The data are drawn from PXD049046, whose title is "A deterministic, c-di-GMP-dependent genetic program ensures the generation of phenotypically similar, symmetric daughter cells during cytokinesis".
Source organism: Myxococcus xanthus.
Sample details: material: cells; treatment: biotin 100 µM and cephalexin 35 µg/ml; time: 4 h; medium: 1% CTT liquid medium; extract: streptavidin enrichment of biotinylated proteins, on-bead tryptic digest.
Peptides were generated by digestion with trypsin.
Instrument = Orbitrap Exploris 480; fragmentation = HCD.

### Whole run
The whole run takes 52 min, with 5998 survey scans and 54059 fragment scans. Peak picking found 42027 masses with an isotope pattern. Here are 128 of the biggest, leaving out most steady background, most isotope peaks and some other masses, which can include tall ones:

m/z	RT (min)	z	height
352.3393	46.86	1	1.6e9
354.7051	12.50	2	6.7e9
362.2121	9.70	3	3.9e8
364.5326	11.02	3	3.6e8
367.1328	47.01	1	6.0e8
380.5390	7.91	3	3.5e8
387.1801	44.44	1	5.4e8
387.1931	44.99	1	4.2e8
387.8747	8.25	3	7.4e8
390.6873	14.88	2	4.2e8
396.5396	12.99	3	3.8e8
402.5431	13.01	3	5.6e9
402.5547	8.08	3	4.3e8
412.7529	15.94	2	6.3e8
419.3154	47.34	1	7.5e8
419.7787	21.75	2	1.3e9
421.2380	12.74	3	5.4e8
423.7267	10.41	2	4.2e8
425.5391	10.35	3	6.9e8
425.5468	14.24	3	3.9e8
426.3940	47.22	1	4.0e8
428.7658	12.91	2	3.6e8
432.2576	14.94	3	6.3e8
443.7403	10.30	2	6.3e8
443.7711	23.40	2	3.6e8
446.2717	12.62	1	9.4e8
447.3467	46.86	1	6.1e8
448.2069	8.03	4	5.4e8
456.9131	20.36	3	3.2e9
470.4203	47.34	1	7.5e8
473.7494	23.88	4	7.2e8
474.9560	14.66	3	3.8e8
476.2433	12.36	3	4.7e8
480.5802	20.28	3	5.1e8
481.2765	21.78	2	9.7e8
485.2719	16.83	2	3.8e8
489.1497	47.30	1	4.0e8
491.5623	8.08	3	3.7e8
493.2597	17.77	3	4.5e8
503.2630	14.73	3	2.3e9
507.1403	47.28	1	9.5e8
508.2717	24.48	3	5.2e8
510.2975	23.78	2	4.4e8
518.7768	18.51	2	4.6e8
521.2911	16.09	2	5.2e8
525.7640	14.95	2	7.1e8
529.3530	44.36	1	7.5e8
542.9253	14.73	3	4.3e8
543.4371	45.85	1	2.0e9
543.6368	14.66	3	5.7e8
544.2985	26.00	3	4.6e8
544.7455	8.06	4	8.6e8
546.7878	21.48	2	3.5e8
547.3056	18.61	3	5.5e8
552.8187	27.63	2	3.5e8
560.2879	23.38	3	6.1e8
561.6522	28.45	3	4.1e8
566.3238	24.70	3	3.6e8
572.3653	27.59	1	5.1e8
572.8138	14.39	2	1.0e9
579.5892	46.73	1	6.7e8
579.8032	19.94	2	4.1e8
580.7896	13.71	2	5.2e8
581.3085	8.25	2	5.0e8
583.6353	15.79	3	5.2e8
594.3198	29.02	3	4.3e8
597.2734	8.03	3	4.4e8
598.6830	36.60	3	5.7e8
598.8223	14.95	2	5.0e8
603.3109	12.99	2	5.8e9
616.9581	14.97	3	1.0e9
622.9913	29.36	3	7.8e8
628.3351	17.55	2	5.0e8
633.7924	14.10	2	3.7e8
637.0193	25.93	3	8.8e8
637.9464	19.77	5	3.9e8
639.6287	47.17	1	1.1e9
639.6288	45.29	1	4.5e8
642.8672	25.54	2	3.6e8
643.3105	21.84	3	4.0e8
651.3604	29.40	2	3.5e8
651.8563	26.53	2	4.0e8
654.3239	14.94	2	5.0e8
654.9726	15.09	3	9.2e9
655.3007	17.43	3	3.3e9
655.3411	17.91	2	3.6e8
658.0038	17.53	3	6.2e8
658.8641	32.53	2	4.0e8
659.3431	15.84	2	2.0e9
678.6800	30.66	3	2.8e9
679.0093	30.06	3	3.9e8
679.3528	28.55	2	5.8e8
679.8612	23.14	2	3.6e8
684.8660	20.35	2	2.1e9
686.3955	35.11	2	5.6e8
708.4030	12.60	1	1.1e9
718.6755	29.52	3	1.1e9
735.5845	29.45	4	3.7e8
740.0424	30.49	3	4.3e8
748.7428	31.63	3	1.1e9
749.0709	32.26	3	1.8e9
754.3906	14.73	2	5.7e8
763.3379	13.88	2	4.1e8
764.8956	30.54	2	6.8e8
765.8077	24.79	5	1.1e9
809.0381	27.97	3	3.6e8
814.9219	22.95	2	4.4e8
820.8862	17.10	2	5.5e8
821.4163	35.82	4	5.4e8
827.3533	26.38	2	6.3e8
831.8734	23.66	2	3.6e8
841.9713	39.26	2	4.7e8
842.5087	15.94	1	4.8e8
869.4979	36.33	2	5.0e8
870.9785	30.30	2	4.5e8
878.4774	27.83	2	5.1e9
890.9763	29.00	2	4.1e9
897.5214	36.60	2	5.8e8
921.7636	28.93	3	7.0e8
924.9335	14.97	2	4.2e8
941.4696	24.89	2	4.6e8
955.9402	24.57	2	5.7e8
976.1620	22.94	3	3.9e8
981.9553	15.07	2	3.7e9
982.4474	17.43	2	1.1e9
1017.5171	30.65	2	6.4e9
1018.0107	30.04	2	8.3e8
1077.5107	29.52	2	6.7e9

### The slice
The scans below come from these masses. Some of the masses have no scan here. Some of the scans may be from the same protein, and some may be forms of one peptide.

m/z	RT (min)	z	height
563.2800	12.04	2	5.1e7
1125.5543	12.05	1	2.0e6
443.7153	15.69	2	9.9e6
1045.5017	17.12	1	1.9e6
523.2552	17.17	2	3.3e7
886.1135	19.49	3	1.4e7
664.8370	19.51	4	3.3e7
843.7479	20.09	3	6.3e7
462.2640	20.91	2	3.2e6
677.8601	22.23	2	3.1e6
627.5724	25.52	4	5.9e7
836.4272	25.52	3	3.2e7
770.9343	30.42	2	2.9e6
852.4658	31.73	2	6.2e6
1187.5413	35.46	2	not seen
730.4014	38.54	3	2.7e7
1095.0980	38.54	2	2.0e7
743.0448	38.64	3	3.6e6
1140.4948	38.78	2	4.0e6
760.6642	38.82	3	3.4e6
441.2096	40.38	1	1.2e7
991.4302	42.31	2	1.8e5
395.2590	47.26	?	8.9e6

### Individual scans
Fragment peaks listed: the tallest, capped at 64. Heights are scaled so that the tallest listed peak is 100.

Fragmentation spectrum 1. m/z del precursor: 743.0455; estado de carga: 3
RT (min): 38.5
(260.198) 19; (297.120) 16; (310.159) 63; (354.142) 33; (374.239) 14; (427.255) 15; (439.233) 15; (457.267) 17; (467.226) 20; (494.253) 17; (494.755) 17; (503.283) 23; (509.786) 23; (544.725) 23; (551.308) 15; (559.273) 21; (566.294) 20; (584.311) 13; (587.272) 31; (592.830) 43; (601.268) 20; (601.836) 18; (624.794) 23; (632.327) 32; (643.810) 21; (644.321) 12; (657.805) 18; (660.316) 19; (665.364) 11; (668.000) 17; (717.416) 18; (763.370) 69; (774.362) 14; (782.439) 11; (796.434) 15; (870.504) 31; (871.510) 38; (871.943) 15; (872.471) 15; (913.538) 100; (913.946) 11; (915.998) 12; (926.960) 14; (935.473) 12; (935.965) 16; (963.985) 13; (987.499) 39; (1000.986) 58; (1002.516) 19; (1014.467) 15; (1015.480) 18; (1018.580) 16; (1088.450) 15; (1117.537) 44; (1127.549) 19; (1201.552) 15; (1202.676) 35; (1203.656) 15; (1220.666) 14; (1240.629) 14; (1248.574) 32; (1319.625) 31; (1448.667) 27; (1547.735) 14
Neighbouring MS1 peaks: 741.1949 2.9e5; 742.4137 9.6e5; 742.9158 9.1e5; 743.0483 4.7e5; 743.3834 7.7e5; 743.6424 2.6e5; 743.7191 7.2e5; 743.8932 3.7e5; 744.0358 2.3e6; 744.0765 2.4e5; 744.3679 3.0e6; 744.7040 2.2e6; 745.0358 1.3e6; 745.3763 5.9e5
Fragment ions: 374.24 y4, 503.28 y5, 717.42 y7, 913.54 y9, 457.27 y9++, 935.47 y17++, 1000.99 y18++, 1088.45 b9, 926.96 y17-NH3++
Proposed peptide: LIMQYASENLIPVTLELGGK and a calcium ion in place of two protons (+37.947 Da), position not fixed by the fragments (weak, 40%); something else (weak, 60%)
From: Aldehyde dehydrogenase family protein (MXAN_5040, Q1D2C8), if the peptide is right

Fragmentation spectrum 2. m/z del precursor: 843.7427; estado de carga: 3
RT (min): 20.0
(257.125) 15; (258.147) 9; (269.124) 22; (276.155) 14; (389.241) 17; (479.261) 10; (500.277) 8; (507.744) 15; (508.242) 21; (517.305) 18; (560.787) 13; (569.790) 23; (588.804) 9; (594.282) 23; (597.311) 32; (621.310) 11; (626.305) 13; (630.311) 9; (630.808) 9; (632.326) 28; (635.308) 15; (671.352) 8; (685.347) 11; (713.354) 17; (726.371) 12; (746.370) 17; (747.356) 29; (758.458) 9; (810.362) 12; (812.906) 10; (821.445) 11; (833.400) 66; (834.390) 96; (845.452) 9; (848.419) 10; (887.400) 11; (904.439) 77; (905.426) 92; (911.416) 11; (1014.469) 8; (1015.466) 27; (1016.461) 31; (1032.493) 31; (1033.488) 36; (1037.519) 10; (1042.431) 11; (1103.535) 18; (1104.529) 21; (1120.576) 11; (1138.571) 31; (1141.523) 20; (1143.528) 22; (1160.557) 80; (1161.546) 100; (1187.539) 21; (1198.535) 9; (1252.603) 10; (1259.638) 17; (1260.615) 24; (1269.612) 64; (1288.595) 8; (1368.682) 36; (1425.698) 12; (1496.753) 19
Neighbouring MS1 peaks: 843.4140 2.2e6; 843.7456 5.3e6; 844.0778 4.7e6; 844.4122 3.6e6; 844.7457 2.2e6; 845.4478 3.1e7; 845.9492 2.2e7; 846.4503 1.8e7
Fragment ions: 276.16 y2, 389.24 y3, 517.31 y4, 632.33 y5, 747.36 y6, 834.39 y7, 905.43 y8, 1033.49 y9, 1104.53 y10, 1161.55 y11, 1260.62 y12, 630.81 y12++, 821.45 b8, 1037.52 b10, 1138.57 b11, 569.79 b11++, 1269.61 b12, 635.31 b12++, 1368.68 b13, 1425.70 b14, 713.35 b14++, 1496.75 b15, 812.91 b16++, 848.42 b17++, 258.15 y2-H2O, 500.28 y4-NH3, 887.40 y8-H2O, 1015.47 y9-H2O, 1016.46 y9-NH3, 508.24 y9-H2O++, 1143.53 y11-H2O, 479.26 b5-NH3, 1120.58 b11-H2O, 560.79 b11-H2O++, 1252.60 b12-NH3, 626.31 b12-H2O++, 257.13 int GAQ, 269.12 int PGN
Proposed peptide: VKPGNPLDTDTMVGAQASN[Deamidated]DQLEK (strong, 95%)
From: Aldehyde dehydrogenase family protein (MXAN_5040, Q1D2C8)

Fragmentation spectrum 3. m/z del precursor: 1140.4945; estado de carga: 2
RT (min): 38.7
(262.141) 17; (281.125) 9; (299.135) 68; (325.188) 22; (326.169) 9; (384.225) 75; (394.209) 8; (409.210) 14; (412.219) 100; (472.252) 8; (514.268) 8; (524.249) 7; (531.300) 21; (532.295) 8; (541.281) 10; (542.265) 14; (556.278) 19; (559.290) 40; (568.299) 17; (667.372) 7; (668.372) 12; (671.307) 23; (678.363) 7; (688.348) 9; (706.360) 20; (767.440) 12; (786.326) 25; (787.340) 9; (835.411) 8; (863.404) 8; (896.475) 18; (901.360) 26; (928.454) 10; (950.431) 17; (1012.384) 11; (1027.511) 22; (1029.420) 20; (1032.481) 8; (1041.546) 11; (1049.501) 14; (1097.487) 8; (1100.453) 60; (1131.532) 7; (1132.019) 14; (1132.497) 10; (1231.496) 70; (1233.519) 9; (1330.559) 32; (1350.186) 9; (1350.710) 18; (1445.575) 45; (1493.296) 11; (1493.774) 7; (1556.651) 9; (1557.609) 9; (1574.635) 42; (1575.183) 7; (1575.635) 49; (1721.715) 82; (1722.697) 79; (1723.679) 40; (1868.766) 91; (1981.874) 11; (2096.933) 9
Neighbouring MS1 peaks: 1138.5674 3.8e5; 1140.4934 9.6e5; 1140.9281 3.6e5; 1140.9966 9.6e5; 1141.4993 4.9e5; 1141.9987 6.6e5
Fragment ions: 262.14 y2, 409.21 y3, 556.28 y4, 671.31 y5, 786.33 y6, 901.36 y7, 1029.42 y8, 1100.45 y9, 1231.50 y10, 1330.56 y11, 1445.58 y12, 1574.64 y13, 1721.72 y14, 1868.77 y15, 1981.87 y16, 299.14 b3, 412.22 b4, 559.29 b5, 706.36 b6, 835.41 b7, 950.43 b8, 1049.50 b9, 1012.38 y8-NH3, 1557.61 y13-NH3, 281.13 b3-H2O, 394.21 b4-H2O, 541.28 b5-H2O, 542.27 b5-NH3, 688.35 b6-H2O, 1032.48 b9-NH3, 384.23 a4, 678.36 a6, 325.19 int PNI, 1575.64 y13 13C
Proposed peptide: SPNIFFEDVMAQDDDFFDK (very strong, 99%)
From: Aldehyde dehydrogenase family protein (MXAN_5040, Q1D2C8)

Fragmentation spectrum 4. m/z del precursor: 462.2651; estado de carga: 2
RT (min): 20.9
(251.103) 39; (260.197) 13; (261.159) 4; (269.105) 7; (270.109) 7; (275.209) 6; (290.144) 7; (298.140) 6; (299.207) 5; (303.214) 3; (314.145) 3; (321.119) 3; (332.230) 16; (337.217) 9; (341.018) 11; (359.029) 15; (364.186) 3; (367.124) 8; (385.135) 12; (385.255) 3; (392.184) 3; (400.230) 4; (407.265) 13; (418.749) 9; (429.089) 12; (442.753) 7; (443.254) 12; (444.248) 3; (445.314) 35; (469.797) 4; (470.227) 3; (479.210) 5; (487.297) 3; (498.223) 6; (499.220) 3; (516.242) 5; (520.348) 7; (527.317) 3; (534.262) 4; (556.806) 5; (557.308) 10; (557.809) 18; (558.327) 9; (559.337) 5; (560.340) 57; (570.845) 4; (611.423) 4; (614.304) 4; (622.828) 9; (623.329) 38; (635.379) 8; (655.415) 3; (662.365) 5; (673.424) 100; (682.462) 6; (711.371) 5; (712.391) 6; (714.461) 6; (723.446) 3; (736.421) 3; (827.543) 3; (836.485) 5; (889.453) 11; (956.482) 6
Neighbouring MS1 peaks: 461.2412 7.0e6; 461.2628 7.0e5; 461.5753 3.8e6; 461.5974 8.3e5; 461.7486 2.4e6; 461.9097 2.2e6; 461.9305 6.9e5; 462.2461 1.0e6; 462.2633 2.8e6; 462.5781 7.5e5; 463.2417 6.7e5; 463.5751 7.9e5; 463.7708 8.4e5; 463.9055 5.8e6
Fragment ions: 275.21 y2, 332.23 y3, 445.31 y4, 560.34 y5, 673.42 y6, 337.22 y6++, 836.49 y7, 418.75 y7++, 251.10 b2, 364.19 b3, 479.21 b4, 655.42 y6-H2O, 299.21 int IGK, 392.18 int YID
Proposed peptide: SYIDIGKK (very strong, 99%)
From: Aldehyde dehydrogenase family protein (MXAN_5040, Q1D2C8)

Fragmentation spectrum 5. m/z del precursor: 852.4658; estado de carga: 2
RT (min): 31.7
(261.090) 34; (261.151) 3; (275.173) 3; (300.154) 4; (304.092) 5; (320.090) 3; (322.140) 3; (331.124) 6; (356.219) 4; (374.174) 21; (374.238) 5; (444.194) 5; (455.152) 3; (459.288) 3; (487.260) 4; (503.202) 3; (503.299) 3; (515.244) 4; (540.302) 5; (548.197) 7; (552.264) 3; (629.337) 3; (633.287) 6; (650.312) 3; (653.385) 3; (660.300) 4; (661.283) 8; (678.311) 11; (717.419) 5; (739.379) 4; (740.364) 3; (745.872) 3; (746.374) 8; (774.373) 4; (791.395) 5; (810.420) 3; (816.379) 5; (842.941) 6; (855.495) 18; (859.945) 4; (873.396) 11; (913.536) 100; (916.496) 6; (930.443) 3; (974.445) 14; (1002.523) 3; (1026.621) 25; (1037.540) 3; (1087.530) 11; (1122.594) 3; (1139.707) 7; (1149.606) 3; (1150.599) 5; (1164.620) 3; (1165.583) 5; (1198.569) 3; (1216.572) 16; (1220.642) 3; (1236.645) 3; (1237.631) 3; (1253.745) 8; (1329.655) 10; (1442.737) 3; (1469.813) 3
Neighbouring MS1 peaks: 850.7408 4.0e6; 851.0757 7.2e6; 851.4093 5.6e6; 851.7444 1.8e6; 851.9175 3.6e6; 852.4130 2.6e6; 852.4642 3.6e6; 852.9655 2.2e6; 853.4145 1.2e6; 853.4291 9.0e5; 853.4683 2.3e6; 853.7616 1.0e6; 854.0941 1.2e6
Fragment ions: 374.24 y4, 717.42 y7, 913.54 y9, 1026.62 y10, 1139.71 y11, 1253.75 y12, 1469.81 y14, 322.14 b3, 678.31 b6, 791.40 b7, 548.20 b5-NH3, 660.30 b6-H2O, 661.28 b6-NH3, 774.37 b7-NH3, 650.31 a6, 300.15 int ELG, 331.12 int SEN, 356.22 int LEL, 540.30 int PVTLE, 653.39 int PVTLEL
Proposed peptide: YASENLIPVTLELGGK (very strong, 99%)
From: Aldehyde dehydrogenase family protein (MXAN_5040, Q1D2C8)

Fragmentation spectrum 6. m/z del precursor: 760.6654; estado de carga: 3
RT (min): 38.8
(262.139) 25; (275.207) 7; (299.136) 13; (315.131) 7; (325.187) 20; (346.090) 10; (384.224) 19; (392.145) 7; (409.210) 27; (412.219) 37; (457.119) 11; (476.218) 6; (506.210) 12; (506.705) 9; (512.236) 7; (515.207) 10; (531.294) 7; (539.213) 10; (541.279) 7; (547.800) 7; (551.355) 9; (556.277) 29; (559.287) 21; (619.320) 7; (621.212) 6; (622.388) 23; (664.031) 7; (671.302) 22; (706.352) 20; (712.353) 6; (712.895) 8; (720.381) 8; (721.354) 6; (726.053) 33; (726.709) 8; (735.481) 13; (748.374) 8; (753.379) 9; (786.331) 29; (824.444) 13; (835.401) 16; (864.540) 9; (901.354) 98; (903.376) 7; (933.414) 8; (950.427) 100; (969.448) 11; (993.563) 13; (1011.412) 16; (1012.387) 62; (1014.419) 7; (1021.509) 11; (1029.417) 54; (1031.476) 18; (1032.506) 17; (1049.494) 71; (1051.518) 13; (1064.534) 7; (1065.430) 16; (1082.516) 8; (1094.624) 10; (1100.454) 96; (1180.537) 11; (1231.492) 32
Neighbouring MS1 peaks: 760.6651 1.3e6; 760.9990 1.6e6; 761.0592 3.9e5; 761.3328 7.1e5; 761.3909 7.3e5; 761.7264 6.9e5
The same neutral mass as scan 3, at another charge and at about the same time. Shared peaks include scan 3's y3, y4, y5, y6, y7, y8, y9 and y10.
Fragment ions: 262.14 y2, 409.21 y3, 556.28 y4, 671.30 y5, 786.33 y6, 901.35 y7, 1029.42 y8, 515.21 y8++, 1100.45 y9, 1231.49 y10, 299.14 b3, 412.22 b4, 559.29 b5, 706.35 b6, 835.40 b7, 950.43 b8, 1049.49 b9, 1180.54 b10, 1011.41 y8-H2O, 1012.39 y8-NH3, 506.21 y8-H2O++, 541.28 b5-H2O, 1031.48 b9-H2O, 384.22 a4, 531.29 a5, 315.13 int AQD, 325.19 int PNI, 346.09 int DDD, 392.15 int FED, 539.21 int FFED, 619.32 int PNIFF
Proposed peptide: SPNIFFEDVMAQDDDFFDK (very strong, 99%)
From: Aldehyde dehydrogenase family protein (MXAN_5040, Q1D2C8)

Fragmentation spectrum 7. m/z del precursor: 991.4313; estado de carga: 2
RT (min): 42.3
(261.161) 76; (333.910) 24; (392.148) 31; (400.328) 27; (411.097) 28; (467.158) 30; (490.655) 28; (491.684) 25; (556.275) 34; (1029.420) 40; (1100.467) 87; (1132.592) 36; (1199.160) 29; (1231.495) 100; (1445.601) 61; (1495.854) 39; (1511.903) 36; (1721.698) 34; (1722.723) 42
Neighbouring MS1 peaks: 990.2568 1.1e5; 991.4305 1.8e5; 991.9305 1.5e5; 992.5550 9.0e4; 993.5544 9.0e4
Compared with scan 6, this peptide measures about 298.13 Da lighter. The peaks in common include that scan's y4, y8, y9 and y10. Shifted by that mass: that scan's b5 to 261.16 (b2 here).
Fragment ions: 556.28 y4, 1029.42 y8, 1100.47 y9, 1231.50 y10, 1445.60 y12, 1721.70 y14, 261.16 b2, 392.15 int FED
Proposed peptide: IFFEDVMAQDDDFFDK (strong, 90%)
From: Aldehyde dehydrogenase family protein (MXAN_5040, Q1D2C8)

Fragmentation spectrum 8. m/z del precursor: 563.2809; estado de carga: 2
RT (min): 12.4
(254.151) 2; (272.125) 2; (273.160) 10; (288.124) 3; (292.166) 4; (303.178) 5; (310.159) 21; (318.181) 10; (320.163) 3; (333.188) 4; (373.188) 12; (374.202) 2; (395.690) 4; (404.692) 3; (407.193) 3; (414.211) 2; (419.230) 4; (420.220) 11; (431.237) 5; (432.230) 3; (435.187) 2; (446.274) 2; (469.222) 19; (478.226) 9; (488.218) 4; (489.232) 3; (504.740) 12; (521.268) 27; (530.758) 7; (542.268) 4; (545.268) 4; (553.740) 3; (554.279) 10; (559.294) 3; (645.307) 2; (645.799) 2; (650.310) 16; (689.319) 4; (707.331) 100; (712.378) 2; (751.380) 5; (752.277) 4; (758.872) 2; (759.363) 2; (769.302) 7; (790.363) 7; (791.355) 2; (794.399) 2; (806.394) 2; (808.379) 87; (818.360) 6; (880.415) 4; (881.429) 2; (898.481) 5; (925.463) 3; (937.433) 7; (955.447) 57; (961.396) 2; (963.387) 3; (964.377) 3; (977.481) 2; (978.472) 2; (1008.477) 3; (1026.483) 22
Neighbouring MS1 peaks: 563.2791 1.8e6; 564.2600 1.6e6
Fragment ions: 333.19 y3, 420.22 y4, 521.27 y5, 650.31 y6, 707.33 y7, 808.38 y8, 404.69 y8++, 955.45 y9, 478.23 y9++, 1026.48 y10, 318.18 b3, 419.23 b4, 689.32 y7-H2O, 790.36 y8-H2O, 791.36 y8-NH3, 395.69 y8-H2O++, 937.43 y9-H2O, 469.22 y9-H2O++, 1008.48 y10-H2O, 504.74 y10-H2O++, 554.28 p-H2O++, 320.16 int AFT, 435.19 int FTGE
Proposed peptide: VAFTGETSTGR (very strong, 99%)
From: Aldehyde dehydrogenase family protein (MXAN_5040, Q1D2C8)

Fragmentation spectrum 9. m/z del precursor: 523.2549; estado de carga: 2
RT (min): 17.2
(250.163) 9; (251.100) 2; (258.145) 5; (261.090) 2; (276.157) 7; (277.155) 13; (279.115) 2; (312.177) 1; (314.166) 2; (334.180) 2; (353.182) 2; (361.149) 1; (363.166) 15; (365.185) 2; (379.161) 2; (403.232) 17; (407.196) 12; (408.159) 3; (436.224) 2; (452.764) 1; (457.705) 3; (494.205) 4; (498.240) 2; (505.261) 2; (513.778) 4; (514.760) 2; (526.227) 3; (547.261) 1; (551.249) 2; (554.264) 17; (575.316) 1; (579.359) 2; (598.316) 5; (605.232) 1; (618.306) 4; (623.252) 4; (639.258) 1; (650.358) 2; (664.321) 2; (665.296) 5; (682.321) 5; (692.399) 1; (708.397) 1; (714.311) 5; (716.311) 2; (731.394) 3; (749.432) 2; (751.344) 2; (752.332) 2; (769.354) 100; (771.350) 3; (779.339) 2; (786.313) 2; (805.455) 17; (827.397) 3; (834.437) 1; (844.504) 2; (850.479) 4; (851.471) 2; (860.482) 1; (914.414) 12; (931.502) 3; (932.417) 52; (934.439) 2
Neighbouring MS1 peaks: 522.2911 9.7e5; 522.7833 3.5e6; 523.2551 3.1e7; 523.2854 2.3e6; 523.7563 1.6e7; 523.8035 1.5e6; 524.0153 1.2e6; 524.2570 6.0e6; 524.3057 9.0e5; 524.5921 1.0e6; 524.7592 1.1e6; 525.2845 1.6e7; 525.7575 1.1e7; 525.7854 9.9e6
Fragment ions: 276.16 y2, 407.20 y3, 554.26 y4, 682.32 y5, 769.35 y6, 932.42 y7, 277.16 b2, 258.15 y2-H2O, 665.30 y5-NH3, 751.34 y6-H2O, 914.41 y7-H2O, 457.71 y7-H2O++, 251.10 int YS, 261.09 int ME, 279.12 int FM, 361.15 int YSQ-H2O, 363.17 int SQF, 379.16 int YSQ, 408.16 int FME, 494.21 int SQFM, 526.23 int YSQF
Proposed peptide: IYSQFMEK (very strong, 99%)
From: Aldehyde dehydrogenase family protein (MXAN_5040, Q1D2C8)
Probably co-isolated: MSIYDASMK, 2+, precursor 523.24. Ions: 365.19 y3, 436.22 y4, 551.25 y5, 714.31 y6, 827.40 y7

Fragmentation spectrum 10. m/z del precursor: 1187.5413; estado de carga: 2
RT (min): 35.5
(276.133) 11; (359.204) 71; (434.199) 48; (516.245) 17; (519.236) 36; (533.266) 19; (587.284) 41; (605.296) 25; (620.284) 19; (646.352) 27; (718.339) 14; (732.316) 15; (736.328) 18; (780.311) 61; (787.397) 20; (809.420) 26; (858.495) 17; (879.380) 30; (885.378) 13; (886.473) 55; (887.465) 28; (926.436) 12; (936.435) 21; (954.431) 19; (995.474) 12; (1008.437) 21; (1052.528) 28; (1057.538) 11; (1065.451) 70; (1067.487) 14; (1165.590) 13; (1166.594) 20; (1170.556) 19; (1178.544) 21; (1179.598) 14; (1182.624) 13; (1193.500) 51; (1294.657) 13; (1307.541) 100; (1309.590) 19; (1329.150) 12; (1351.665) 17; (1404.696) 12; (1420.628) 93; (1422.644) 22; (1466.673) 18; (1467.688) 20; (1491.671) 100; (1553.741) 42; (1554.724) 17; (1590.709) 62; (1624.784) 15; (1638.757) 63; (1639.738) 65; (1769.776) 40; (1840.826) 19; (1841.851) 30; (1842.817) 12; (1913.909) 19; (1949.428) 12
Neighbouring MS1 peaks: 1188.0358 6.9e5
Fragment ions: 359.20 y3, 519.24 y4, 620.28 y5, 780.31 y6, 879.38 y7, 1008.44 y8, 1065.45 y9, 1193.50 y10, 1307.54 y11, 1420.63 y12, 1491.67 y13, 1638.76 y14, 1769.78 y15, 885.38 y15++, 1840.83 y16, 605.30 b6, 736.33 b7, 954.43 b9, 516.25 b5-H2O, 587.28 b6-H2O, 936.44 b9-H2O, 1178.54 p-H2O++, 276.13 int GFA
Proposed peptide: SLEGFAMFALNQGEVC[Carbamidomethyl]TC[Carbamidomethyl]PSR (strong, 90%)
From: Aldehyde dehydrogenase family protein (MXAN_5040, Q1D2C8)

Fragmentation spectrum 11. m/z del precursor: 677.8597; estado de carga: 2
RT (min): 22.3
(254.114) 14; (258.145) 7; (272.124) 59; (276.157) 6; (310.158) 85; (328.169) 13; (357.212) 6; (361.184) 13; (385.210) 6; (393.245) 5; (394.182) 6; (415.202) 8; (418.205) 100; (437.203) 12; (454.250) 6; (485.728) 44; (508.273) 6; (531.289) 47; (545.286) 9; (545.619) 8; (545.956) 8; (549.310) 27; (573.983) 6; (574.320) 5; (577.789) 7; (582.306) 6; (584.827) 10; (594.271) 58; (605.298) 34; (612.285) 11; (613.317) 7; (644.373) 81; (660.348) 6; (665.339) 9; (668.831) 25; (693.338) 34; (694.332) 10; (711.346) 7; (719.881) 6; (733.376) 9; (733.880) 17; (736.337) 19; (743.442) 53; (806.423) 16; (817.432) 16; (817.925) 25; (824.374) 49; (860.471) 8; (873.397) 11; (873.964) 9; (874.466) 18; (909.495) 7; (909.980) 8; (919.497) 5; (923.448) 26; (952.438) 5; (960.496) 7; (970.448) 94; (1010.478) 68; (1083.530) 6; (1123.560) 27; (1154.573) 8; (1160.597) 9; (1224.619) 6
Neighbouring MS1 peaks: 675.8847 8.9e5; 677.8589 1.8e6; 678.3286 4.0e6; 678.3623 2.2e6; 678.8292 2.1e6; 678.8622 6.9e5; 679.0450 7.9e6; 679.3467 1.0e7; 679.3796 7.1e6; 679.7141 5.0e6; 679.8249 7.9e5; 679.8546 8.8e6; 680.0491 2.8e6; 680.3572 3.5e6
Fragment ions: 361.18 y3, 418.21 y4, 531.29 y5, 644.37 y6, 743.44 y7, 549.31 y8++, 584.83 y9++, 612.29 b4, 711.35 b5, 594.27 b4-H2O, 693.34 b5-H2O, 806.42 b6-H2O, 582.31 int GAK[Biotin]V
Proposed peptide: EGAK[Biotin]VLIGGER (strong, 90%)
From: Aldehyde dehydrogenase family protein (MXAN_5040, Q1D2C8)

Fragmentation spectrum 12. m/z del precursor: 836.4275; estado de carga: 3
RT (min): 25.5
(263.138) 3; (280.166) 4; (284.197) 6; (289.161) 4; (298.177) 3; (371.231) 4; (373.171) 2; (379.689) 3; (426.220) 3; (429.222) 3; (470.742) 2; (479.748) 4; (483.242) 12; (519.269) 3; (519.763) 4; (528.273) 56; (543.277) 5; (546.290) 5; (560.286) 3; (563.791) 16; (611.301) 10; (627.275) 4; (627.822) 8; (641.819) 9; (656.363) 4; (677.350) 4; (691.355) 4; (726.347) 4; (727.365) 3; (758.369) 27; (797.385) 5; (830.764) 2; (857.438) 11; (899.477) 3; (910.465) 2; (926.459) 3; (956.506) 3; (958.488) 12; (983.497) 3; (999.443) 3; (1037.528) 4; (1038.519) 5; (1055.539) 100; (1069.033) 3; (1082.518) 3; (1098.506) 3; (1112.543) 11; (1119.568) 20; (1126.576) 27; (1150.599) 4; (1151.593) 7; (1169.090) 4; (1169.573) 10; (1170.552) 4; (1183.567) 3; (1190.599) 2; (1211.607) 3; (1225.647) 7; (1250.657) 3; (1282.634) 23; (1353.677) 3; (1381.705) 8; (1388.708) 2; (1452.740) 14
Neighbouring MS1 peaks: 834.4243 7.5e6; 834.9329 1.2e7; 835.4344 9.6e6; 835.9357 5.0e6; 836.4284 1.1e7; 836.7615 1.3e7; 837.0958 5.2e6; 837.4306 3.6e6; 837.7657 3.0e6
Fragment ions: 289.16 y2, 426.22 y3, 483.24 y4, 611.30 y5, 758.37 y6, 379.69 y6++, 857.44 y7, 429.22 y7++, 958.49 y8, 479.75 y8++, 1055.54 y9, 528.27 y9++, 1126.58 y10, 563.79 y10++, 1225.65 y11, 1388.71 y12, 926.46 y16++, 1069.03 y19++, 1112.54 y20++, 1169.09 y21++, 284.20 b3, 371.23 b4, 543.28 b6, 656.36 b7, 899.48 b9, 956.51 b10, 1119.57 b11, 560.29 b11++, 1282.63 b12, 641.82 b12++, 1381.71 b13, 691.36 b13++, 1452.74 b14, 470.74 y8-H2O++, 1037.53 y9-H2O, 1038.52 y9-NH3, 519.27 y9-H2O++, 519.76 y9-NH3++, 263.14 int YV, 280.17 int PTV-H2O, 298.18 int PTV, 373.17 int LSGD
Proposed peptide: VALSGDLKDGYYVAPTVFQGHNR (very strong, 99%)
From: Aldehyde dehydrogenase family protein (MXAN_5040, Q1D2C8)

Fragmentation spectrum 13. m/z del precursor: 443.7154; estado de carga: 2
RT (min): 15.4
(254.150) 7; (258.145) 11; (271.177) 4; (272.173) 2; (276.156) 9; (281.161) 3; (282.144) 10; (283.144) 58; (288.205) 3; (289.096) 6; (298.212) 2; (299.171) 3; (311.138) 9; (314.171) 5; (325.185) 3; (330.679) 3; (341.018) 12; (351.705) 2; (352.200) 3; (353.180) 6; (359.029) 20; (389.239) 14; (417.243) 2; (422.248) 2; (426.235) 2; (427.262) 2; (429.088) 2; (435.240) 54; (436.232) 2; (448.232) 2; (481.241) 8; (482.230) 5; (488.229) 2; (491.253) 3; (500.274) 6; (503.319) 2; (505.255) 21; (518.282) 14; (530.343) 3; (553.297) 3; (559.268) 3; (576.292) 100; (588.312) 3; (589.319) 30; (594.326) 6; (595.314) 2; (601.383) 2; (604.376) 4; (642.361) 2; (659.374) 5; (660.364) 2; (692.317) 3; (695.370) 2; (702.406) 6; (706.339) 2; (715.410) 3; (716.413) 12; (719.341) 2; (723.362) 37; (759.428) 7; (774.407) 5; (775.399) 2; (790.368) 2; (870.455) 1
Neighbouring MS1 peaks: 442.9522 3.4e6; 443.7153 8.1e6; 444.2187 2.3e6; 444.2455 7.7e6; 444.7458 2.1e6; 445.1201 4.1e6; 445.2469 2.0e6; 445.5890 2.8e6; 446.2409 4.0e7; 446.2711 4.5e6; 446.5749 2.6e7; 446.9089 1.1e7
Fragment ions: 288.21 y2, 448.23 y3, 505.26 y4, 576.29 y5, 723.36 y6, 311.14 b2, 271.18 y2-NH3, 488.23 y4-NH3, 559.27 y5-NH3, 706.34 y6-NH3, 283.14 a2, 289.10 int AGC[Carbamidomethyl]
Proposed peptide: YFAGC[Carbamidomethyl]IR (very strong, 99%)
From: Aldehyde dehydrogenase family protein (MXAN_5040, Q1D2C8)
Probably co-isolated: QGLAELEK, 2+, precursor 444.24. Ions: 276.16 y2, 299.17 b3, 389.24 y3, 518.28 y4, 589.32 y5, 702.41 y6, 759.43 y7

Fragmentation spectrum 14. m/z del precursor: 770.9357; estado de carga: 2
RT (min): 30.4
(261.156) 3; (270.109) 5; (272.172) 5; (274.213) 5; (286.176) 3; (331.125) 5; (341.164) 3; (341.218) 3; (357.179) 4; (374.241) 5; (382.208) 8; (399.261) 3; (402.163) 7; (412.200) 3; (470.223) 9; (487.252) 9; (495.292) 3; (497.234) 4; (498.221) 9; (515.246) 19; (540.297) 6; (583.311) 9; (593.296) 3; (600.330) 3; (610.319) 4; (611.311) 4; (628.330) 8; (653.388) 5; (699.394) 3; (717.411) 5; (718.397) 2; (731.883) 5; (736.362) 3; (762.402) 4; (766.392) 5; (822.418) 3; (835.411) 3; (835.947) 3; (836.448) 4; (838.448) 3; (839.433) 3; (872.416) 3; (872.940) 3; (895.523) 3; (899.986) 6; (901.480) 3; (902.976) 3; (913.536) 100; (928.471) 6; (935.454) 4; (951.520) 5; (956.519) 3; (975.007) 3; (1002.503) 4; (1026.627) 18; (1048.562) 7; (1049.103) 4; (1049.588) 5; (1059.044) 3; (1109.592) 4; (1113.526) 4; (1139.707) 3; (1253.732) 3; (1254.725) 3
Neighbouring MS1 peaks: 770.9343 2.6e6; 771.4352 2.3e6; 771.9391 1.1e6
Relative to scan 5, this peptide measures about 163.06 Da lighter. Recurring here: scan 5's y4, y7, y9, y10 and y11. Moved by the same mass: that scan's b6 to 515.25 (b5 here), b7 to 628.33 (b6 here).
Fragment ions: 261.16 y3, 374.24 y4, 717.41 y7, 913.54 y9, 1026.63 y10, 1139.71 y11, 402.16 b4, 515.25 b5, 628.33 b6, 895.52 y9-H2O, 270.11 b3-H2O, 497.23 b5-H2O, 498.22 b5-NH3, 610.32 b6-H2O, 611.31 b6-NH3, 487.25 a5, 331.13 int SEN, 341.22 int NLI, 357.18 int ENL, 653.39 int PVTLEL
Proposed peptide: ASENLIPVTLELGGK (very strong, 99%)
From: Aldehyde dehydrogenase family protein (MXAN_5040, Q1D2C8)

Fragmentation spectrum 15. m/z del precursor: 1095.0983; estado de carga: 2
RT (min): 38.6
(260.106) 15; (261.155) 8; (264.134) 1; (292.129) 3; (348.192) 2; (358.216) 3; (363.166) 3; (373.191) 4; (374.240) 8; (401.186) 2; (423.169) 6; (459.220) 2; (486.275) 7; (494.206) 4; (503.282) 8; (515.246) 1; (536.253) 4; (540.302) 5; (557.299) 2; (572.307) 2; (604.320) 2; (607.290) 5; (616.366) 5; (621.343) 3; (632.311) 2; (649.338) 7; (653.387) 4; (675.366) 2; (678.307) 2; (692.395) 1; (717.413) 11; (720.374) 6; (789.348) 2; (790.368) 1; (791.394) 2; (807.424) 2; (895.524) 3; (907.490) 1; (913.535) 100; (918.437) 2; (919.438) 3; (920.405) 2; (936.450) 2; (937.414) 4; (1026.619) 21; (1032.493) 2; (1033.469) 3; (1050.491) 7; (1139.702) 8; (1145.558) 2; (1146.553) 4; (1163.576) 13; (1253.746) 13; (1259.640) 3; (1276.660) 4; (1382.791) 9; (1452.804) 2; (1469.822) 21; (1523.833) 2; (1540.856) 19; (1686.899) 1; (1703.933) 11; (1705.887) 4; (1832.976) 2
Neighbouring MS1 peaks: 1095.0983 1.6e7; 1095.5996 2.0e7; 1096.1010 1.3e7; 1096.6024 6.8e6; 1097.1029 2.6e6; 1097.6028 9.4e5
Relative to scan 5, the neutral mass is about 485.27 Da heavier. Recurring here: that scan's y4, y7, y9, y10, y11, y12 and y14. Moved by the same mass: scan 5's b6 to 1163.58 (b10 here), b7 to 1276.66 (b11 here).
Fragment ions: 261.16 y3, 374.24 y4, 503.28 y5, 616.37 y6, 717.41 y7, 913.54 y9, 1026.62 y10, 1139.70 y11, 1253.75 y12, 1382.79 y13, 1469.82 y14, 1540.86 y15, 1703.93 y16, 358.22 b3, 486.28 b4, 649.34 b5, 720.37 b6, 936.45 b8, 1050.49 b9, 1163.58 b10, 1276.66 b11, 1686.90 b15, 895.52 y9-H2O, 1452.80 y14-NH3, 1523.83 y15-NH3, 907.49 y17-H2O++, 632.31 b5-NH3, 918.44 b8-H2O, 1033.47 b9-NH3, 1145.56 b10-H2O, 1146.55 b10-NH3, 1259.64 b11-NH3, 621.34 a5, 260.11 int MQ, 264.13 int QY-CO, 292.13 int QY, 363.17 int QYA, 373.19 int IMQ, 423.17 int MQY, 494.21 int MQYA, 536.25 int IMQY, 540.30 int PVTLE, 653.39 int PVTLEL
Proposed peptide: LIMQYASENLIPVTLELGGK (very strong, 99%)
From: Aldehyde dehydrogenase family protein (MXAN_5040, Q1D2C8)

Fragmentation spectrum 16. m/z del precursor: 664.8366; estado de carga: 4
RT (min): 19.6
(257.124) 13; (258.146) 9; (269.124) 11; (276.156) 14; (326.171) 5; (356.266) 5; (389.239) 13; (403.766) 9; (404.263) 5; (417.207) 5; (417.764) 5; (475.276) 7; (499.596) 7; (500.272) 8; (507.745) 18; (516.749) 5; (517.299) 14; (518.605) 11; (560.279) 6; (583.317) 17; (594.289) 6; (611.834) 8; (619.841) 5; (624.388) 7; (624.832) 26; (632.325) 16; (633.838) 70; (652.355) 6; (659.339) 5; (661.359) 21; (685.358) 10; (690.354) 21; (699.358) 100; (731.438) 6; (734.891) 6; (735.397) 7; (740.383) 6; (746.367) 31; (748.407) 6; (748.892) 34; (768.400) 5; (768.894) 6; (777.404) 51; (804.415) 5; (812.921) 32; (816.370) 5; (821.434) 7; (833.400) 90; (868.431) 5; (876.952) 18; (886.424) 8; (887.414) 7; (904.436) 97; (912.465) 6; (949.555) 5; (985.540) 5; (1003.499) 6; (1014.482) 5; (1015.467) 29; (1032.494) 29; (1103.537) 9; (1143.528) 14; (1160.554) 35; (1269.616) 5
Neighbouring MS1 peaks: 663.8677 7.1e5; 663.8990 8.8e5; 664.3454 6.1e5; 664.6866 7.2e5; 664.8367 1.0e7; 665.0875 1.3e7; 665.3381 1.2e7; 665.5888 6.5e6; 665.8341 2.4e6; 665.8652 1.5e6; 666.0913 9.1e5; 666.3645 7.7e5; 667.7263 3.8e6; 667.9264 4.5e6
Against scan 2, the neutral mass is about 127.11 Da heavier. The peaks in common include scan 2's y2, y3, y4 and y5.
Fragment ions: 276.16 y2, 389.24 y3, 517.30 y4, 632.33 y5, 746.37 y6, 833.40 y7, 417.21 y7++, 904.44 y8, 1032.49 y9, 516.75 y9++, 1103.54 y10, 1160.55 y11, 356.27 b3, 624.39 b6, 417.76 b8++, 949.56 b9, 475.28 b9++, 583.32 b11++, 633.84 b12++, 699.36 b13++, 748.89 b14++, 499.60 b14+++, 777.40 b15++, 518.61 b15+++, 812.92 b16++, 876.95 b17++, 912.47 b18++, 258.15 y2-H2O, 500.27 y4-NH3, 816.37 y7-NH3, 886.42 y8-H2O, 887.41 y8-NH3, 1014.48 y9-H2O, 1015.47 y9-NH3, 507.75 y9-H2O++, 1143.53 y11-NH3, 624.83 b12-H2O++, 690.35 b13-H2O++, 740.38 b14-NH3++, 768.40 b15-H2O++, 768.89 b15-NH3++, 804.42 b16-NH3++, 868.43 b17-NH3++, 257.12 int GAQ, 269.12 int PGN, 326.17 int PLD, 594.29 int PGNPLD
Proposed peptide: KVKPGNPLDTDTMVGAQASNDQLEK (very strong, 99%)
From: Aldehyde dehydrogenase family protein (MXAN_5040, Q1D2C8)

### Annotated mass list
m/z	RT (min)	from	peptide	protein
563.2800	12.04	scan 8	VAFTGETSTGR	Aldehyde dehydrogenase family protein (Q1D2C8)
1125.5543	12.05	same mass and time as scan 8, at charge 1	VAFTGETSTGR	Aldehyde dehydrogenase family protein (Q1D2C8)
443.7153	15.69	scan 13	YFAGC[Carbamidomethyl]IR	Aldehyde dehydrogenase family protein (Q1D2C8)
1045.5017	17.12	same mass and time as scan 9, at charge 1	IYSQFMEK	Aldehyde dehydrogenase family protein (Q1D2C8)
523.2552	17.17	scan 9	IYSQFMEK	Aldehyde dehydrogenase family protein (Q1D2C8)
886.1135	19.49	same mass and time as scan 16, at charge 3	KVKPGNPLDTDTMVGAQASNDQLEK	Aldehyde dehydrogenase family protein (Q1D2C8)
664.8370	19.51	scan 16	KVKPGNPLDTDTMVGAQASNDQLEK	Aldehyde dehydrogenase family protein (Q1D2C8)
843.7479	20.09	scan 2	VKPGNPLDTDTMVGAQASN[Deamidated]DQLEK	Aldehyde dehydrogenase family protein (Q1D2C8)
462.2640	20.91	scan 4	SYIDIGKK	Aldehyde dehydrogenase family protein (Q1D2C8)
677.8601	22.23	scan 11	EGAK[Biotin]VLIGGER	Aldehyde dehydrogenase family protein (Q1D2C8)
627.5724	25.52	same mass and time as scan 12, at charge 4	VALSGDLKDGYYVAPTVFQGHNR	Aldehyde dehydrogenase family protein (Q1D2C8)
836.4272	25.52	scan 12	VALSGDLKDGYYVAPTVFQGHNR	Aldehyde dehydrogenase family protein (Q1D2C8)
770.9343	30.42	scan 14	ASENLIPVTLELGGK	Aldehyde dehydrogenase family protein (Q1D2C8)
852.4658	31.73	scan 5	YASENLIPVTLELGGK	Aldehyde dehydrogenase family protein (Q1D2C8)
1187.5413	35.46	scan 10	SLEGFAMFALNQGEVC[Carbamidomethyl]TC[Carbamidomethyl]PSR	Aldehyde dehydrogenase family protein (Q1D2C8)
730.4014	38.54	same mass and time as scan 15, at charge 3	LIMQYASENLIPVTLELGGK	Aldehyde dehydrogenase family protein (Q1D2C8)
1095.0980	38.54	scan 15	LIMQYASENLIPVTLELGGK	Aldehyde dehydrogenase family protein (Q1D2C8)
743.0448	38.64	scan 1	LIMQYASENLIPVTLELGGK, carrying a calcium ion in place of two protons (+37.947 Da) at an undetermined site (only a guess)	Aldehyde dehydrogenase family protein (Q1D2C8), if the peptide is right
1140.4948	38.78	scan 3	SPNIFFEDVMAQDDDFFDK	Aldehyde dehydrogenase family protein (Q1D2C8)
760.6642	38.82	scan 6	SPNIFFEDVMAQDDDFFDK	Aldehyde dehydrogenase family protein (Q1D2C8)
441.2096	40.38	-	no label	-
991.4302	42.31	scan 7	IFFEDVMAQDDDFFDK	Aldehyde dehydrogenase family protein (Q1D2C8)
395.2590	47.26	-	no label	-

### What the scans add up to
- Scans 2, 3, 4, 5, 6, 7, 8, 9, 10, 11, 12, 13, 14, 15 and 16: 14 peptides of Aldehyde dehydrogenase family protein (MXAN_5040, Q1D2C8). These scans cover residues 127-133, 236-306, 313-320, 327-351 and 354-395 of its 506 residues. Scan 1 may belong here too.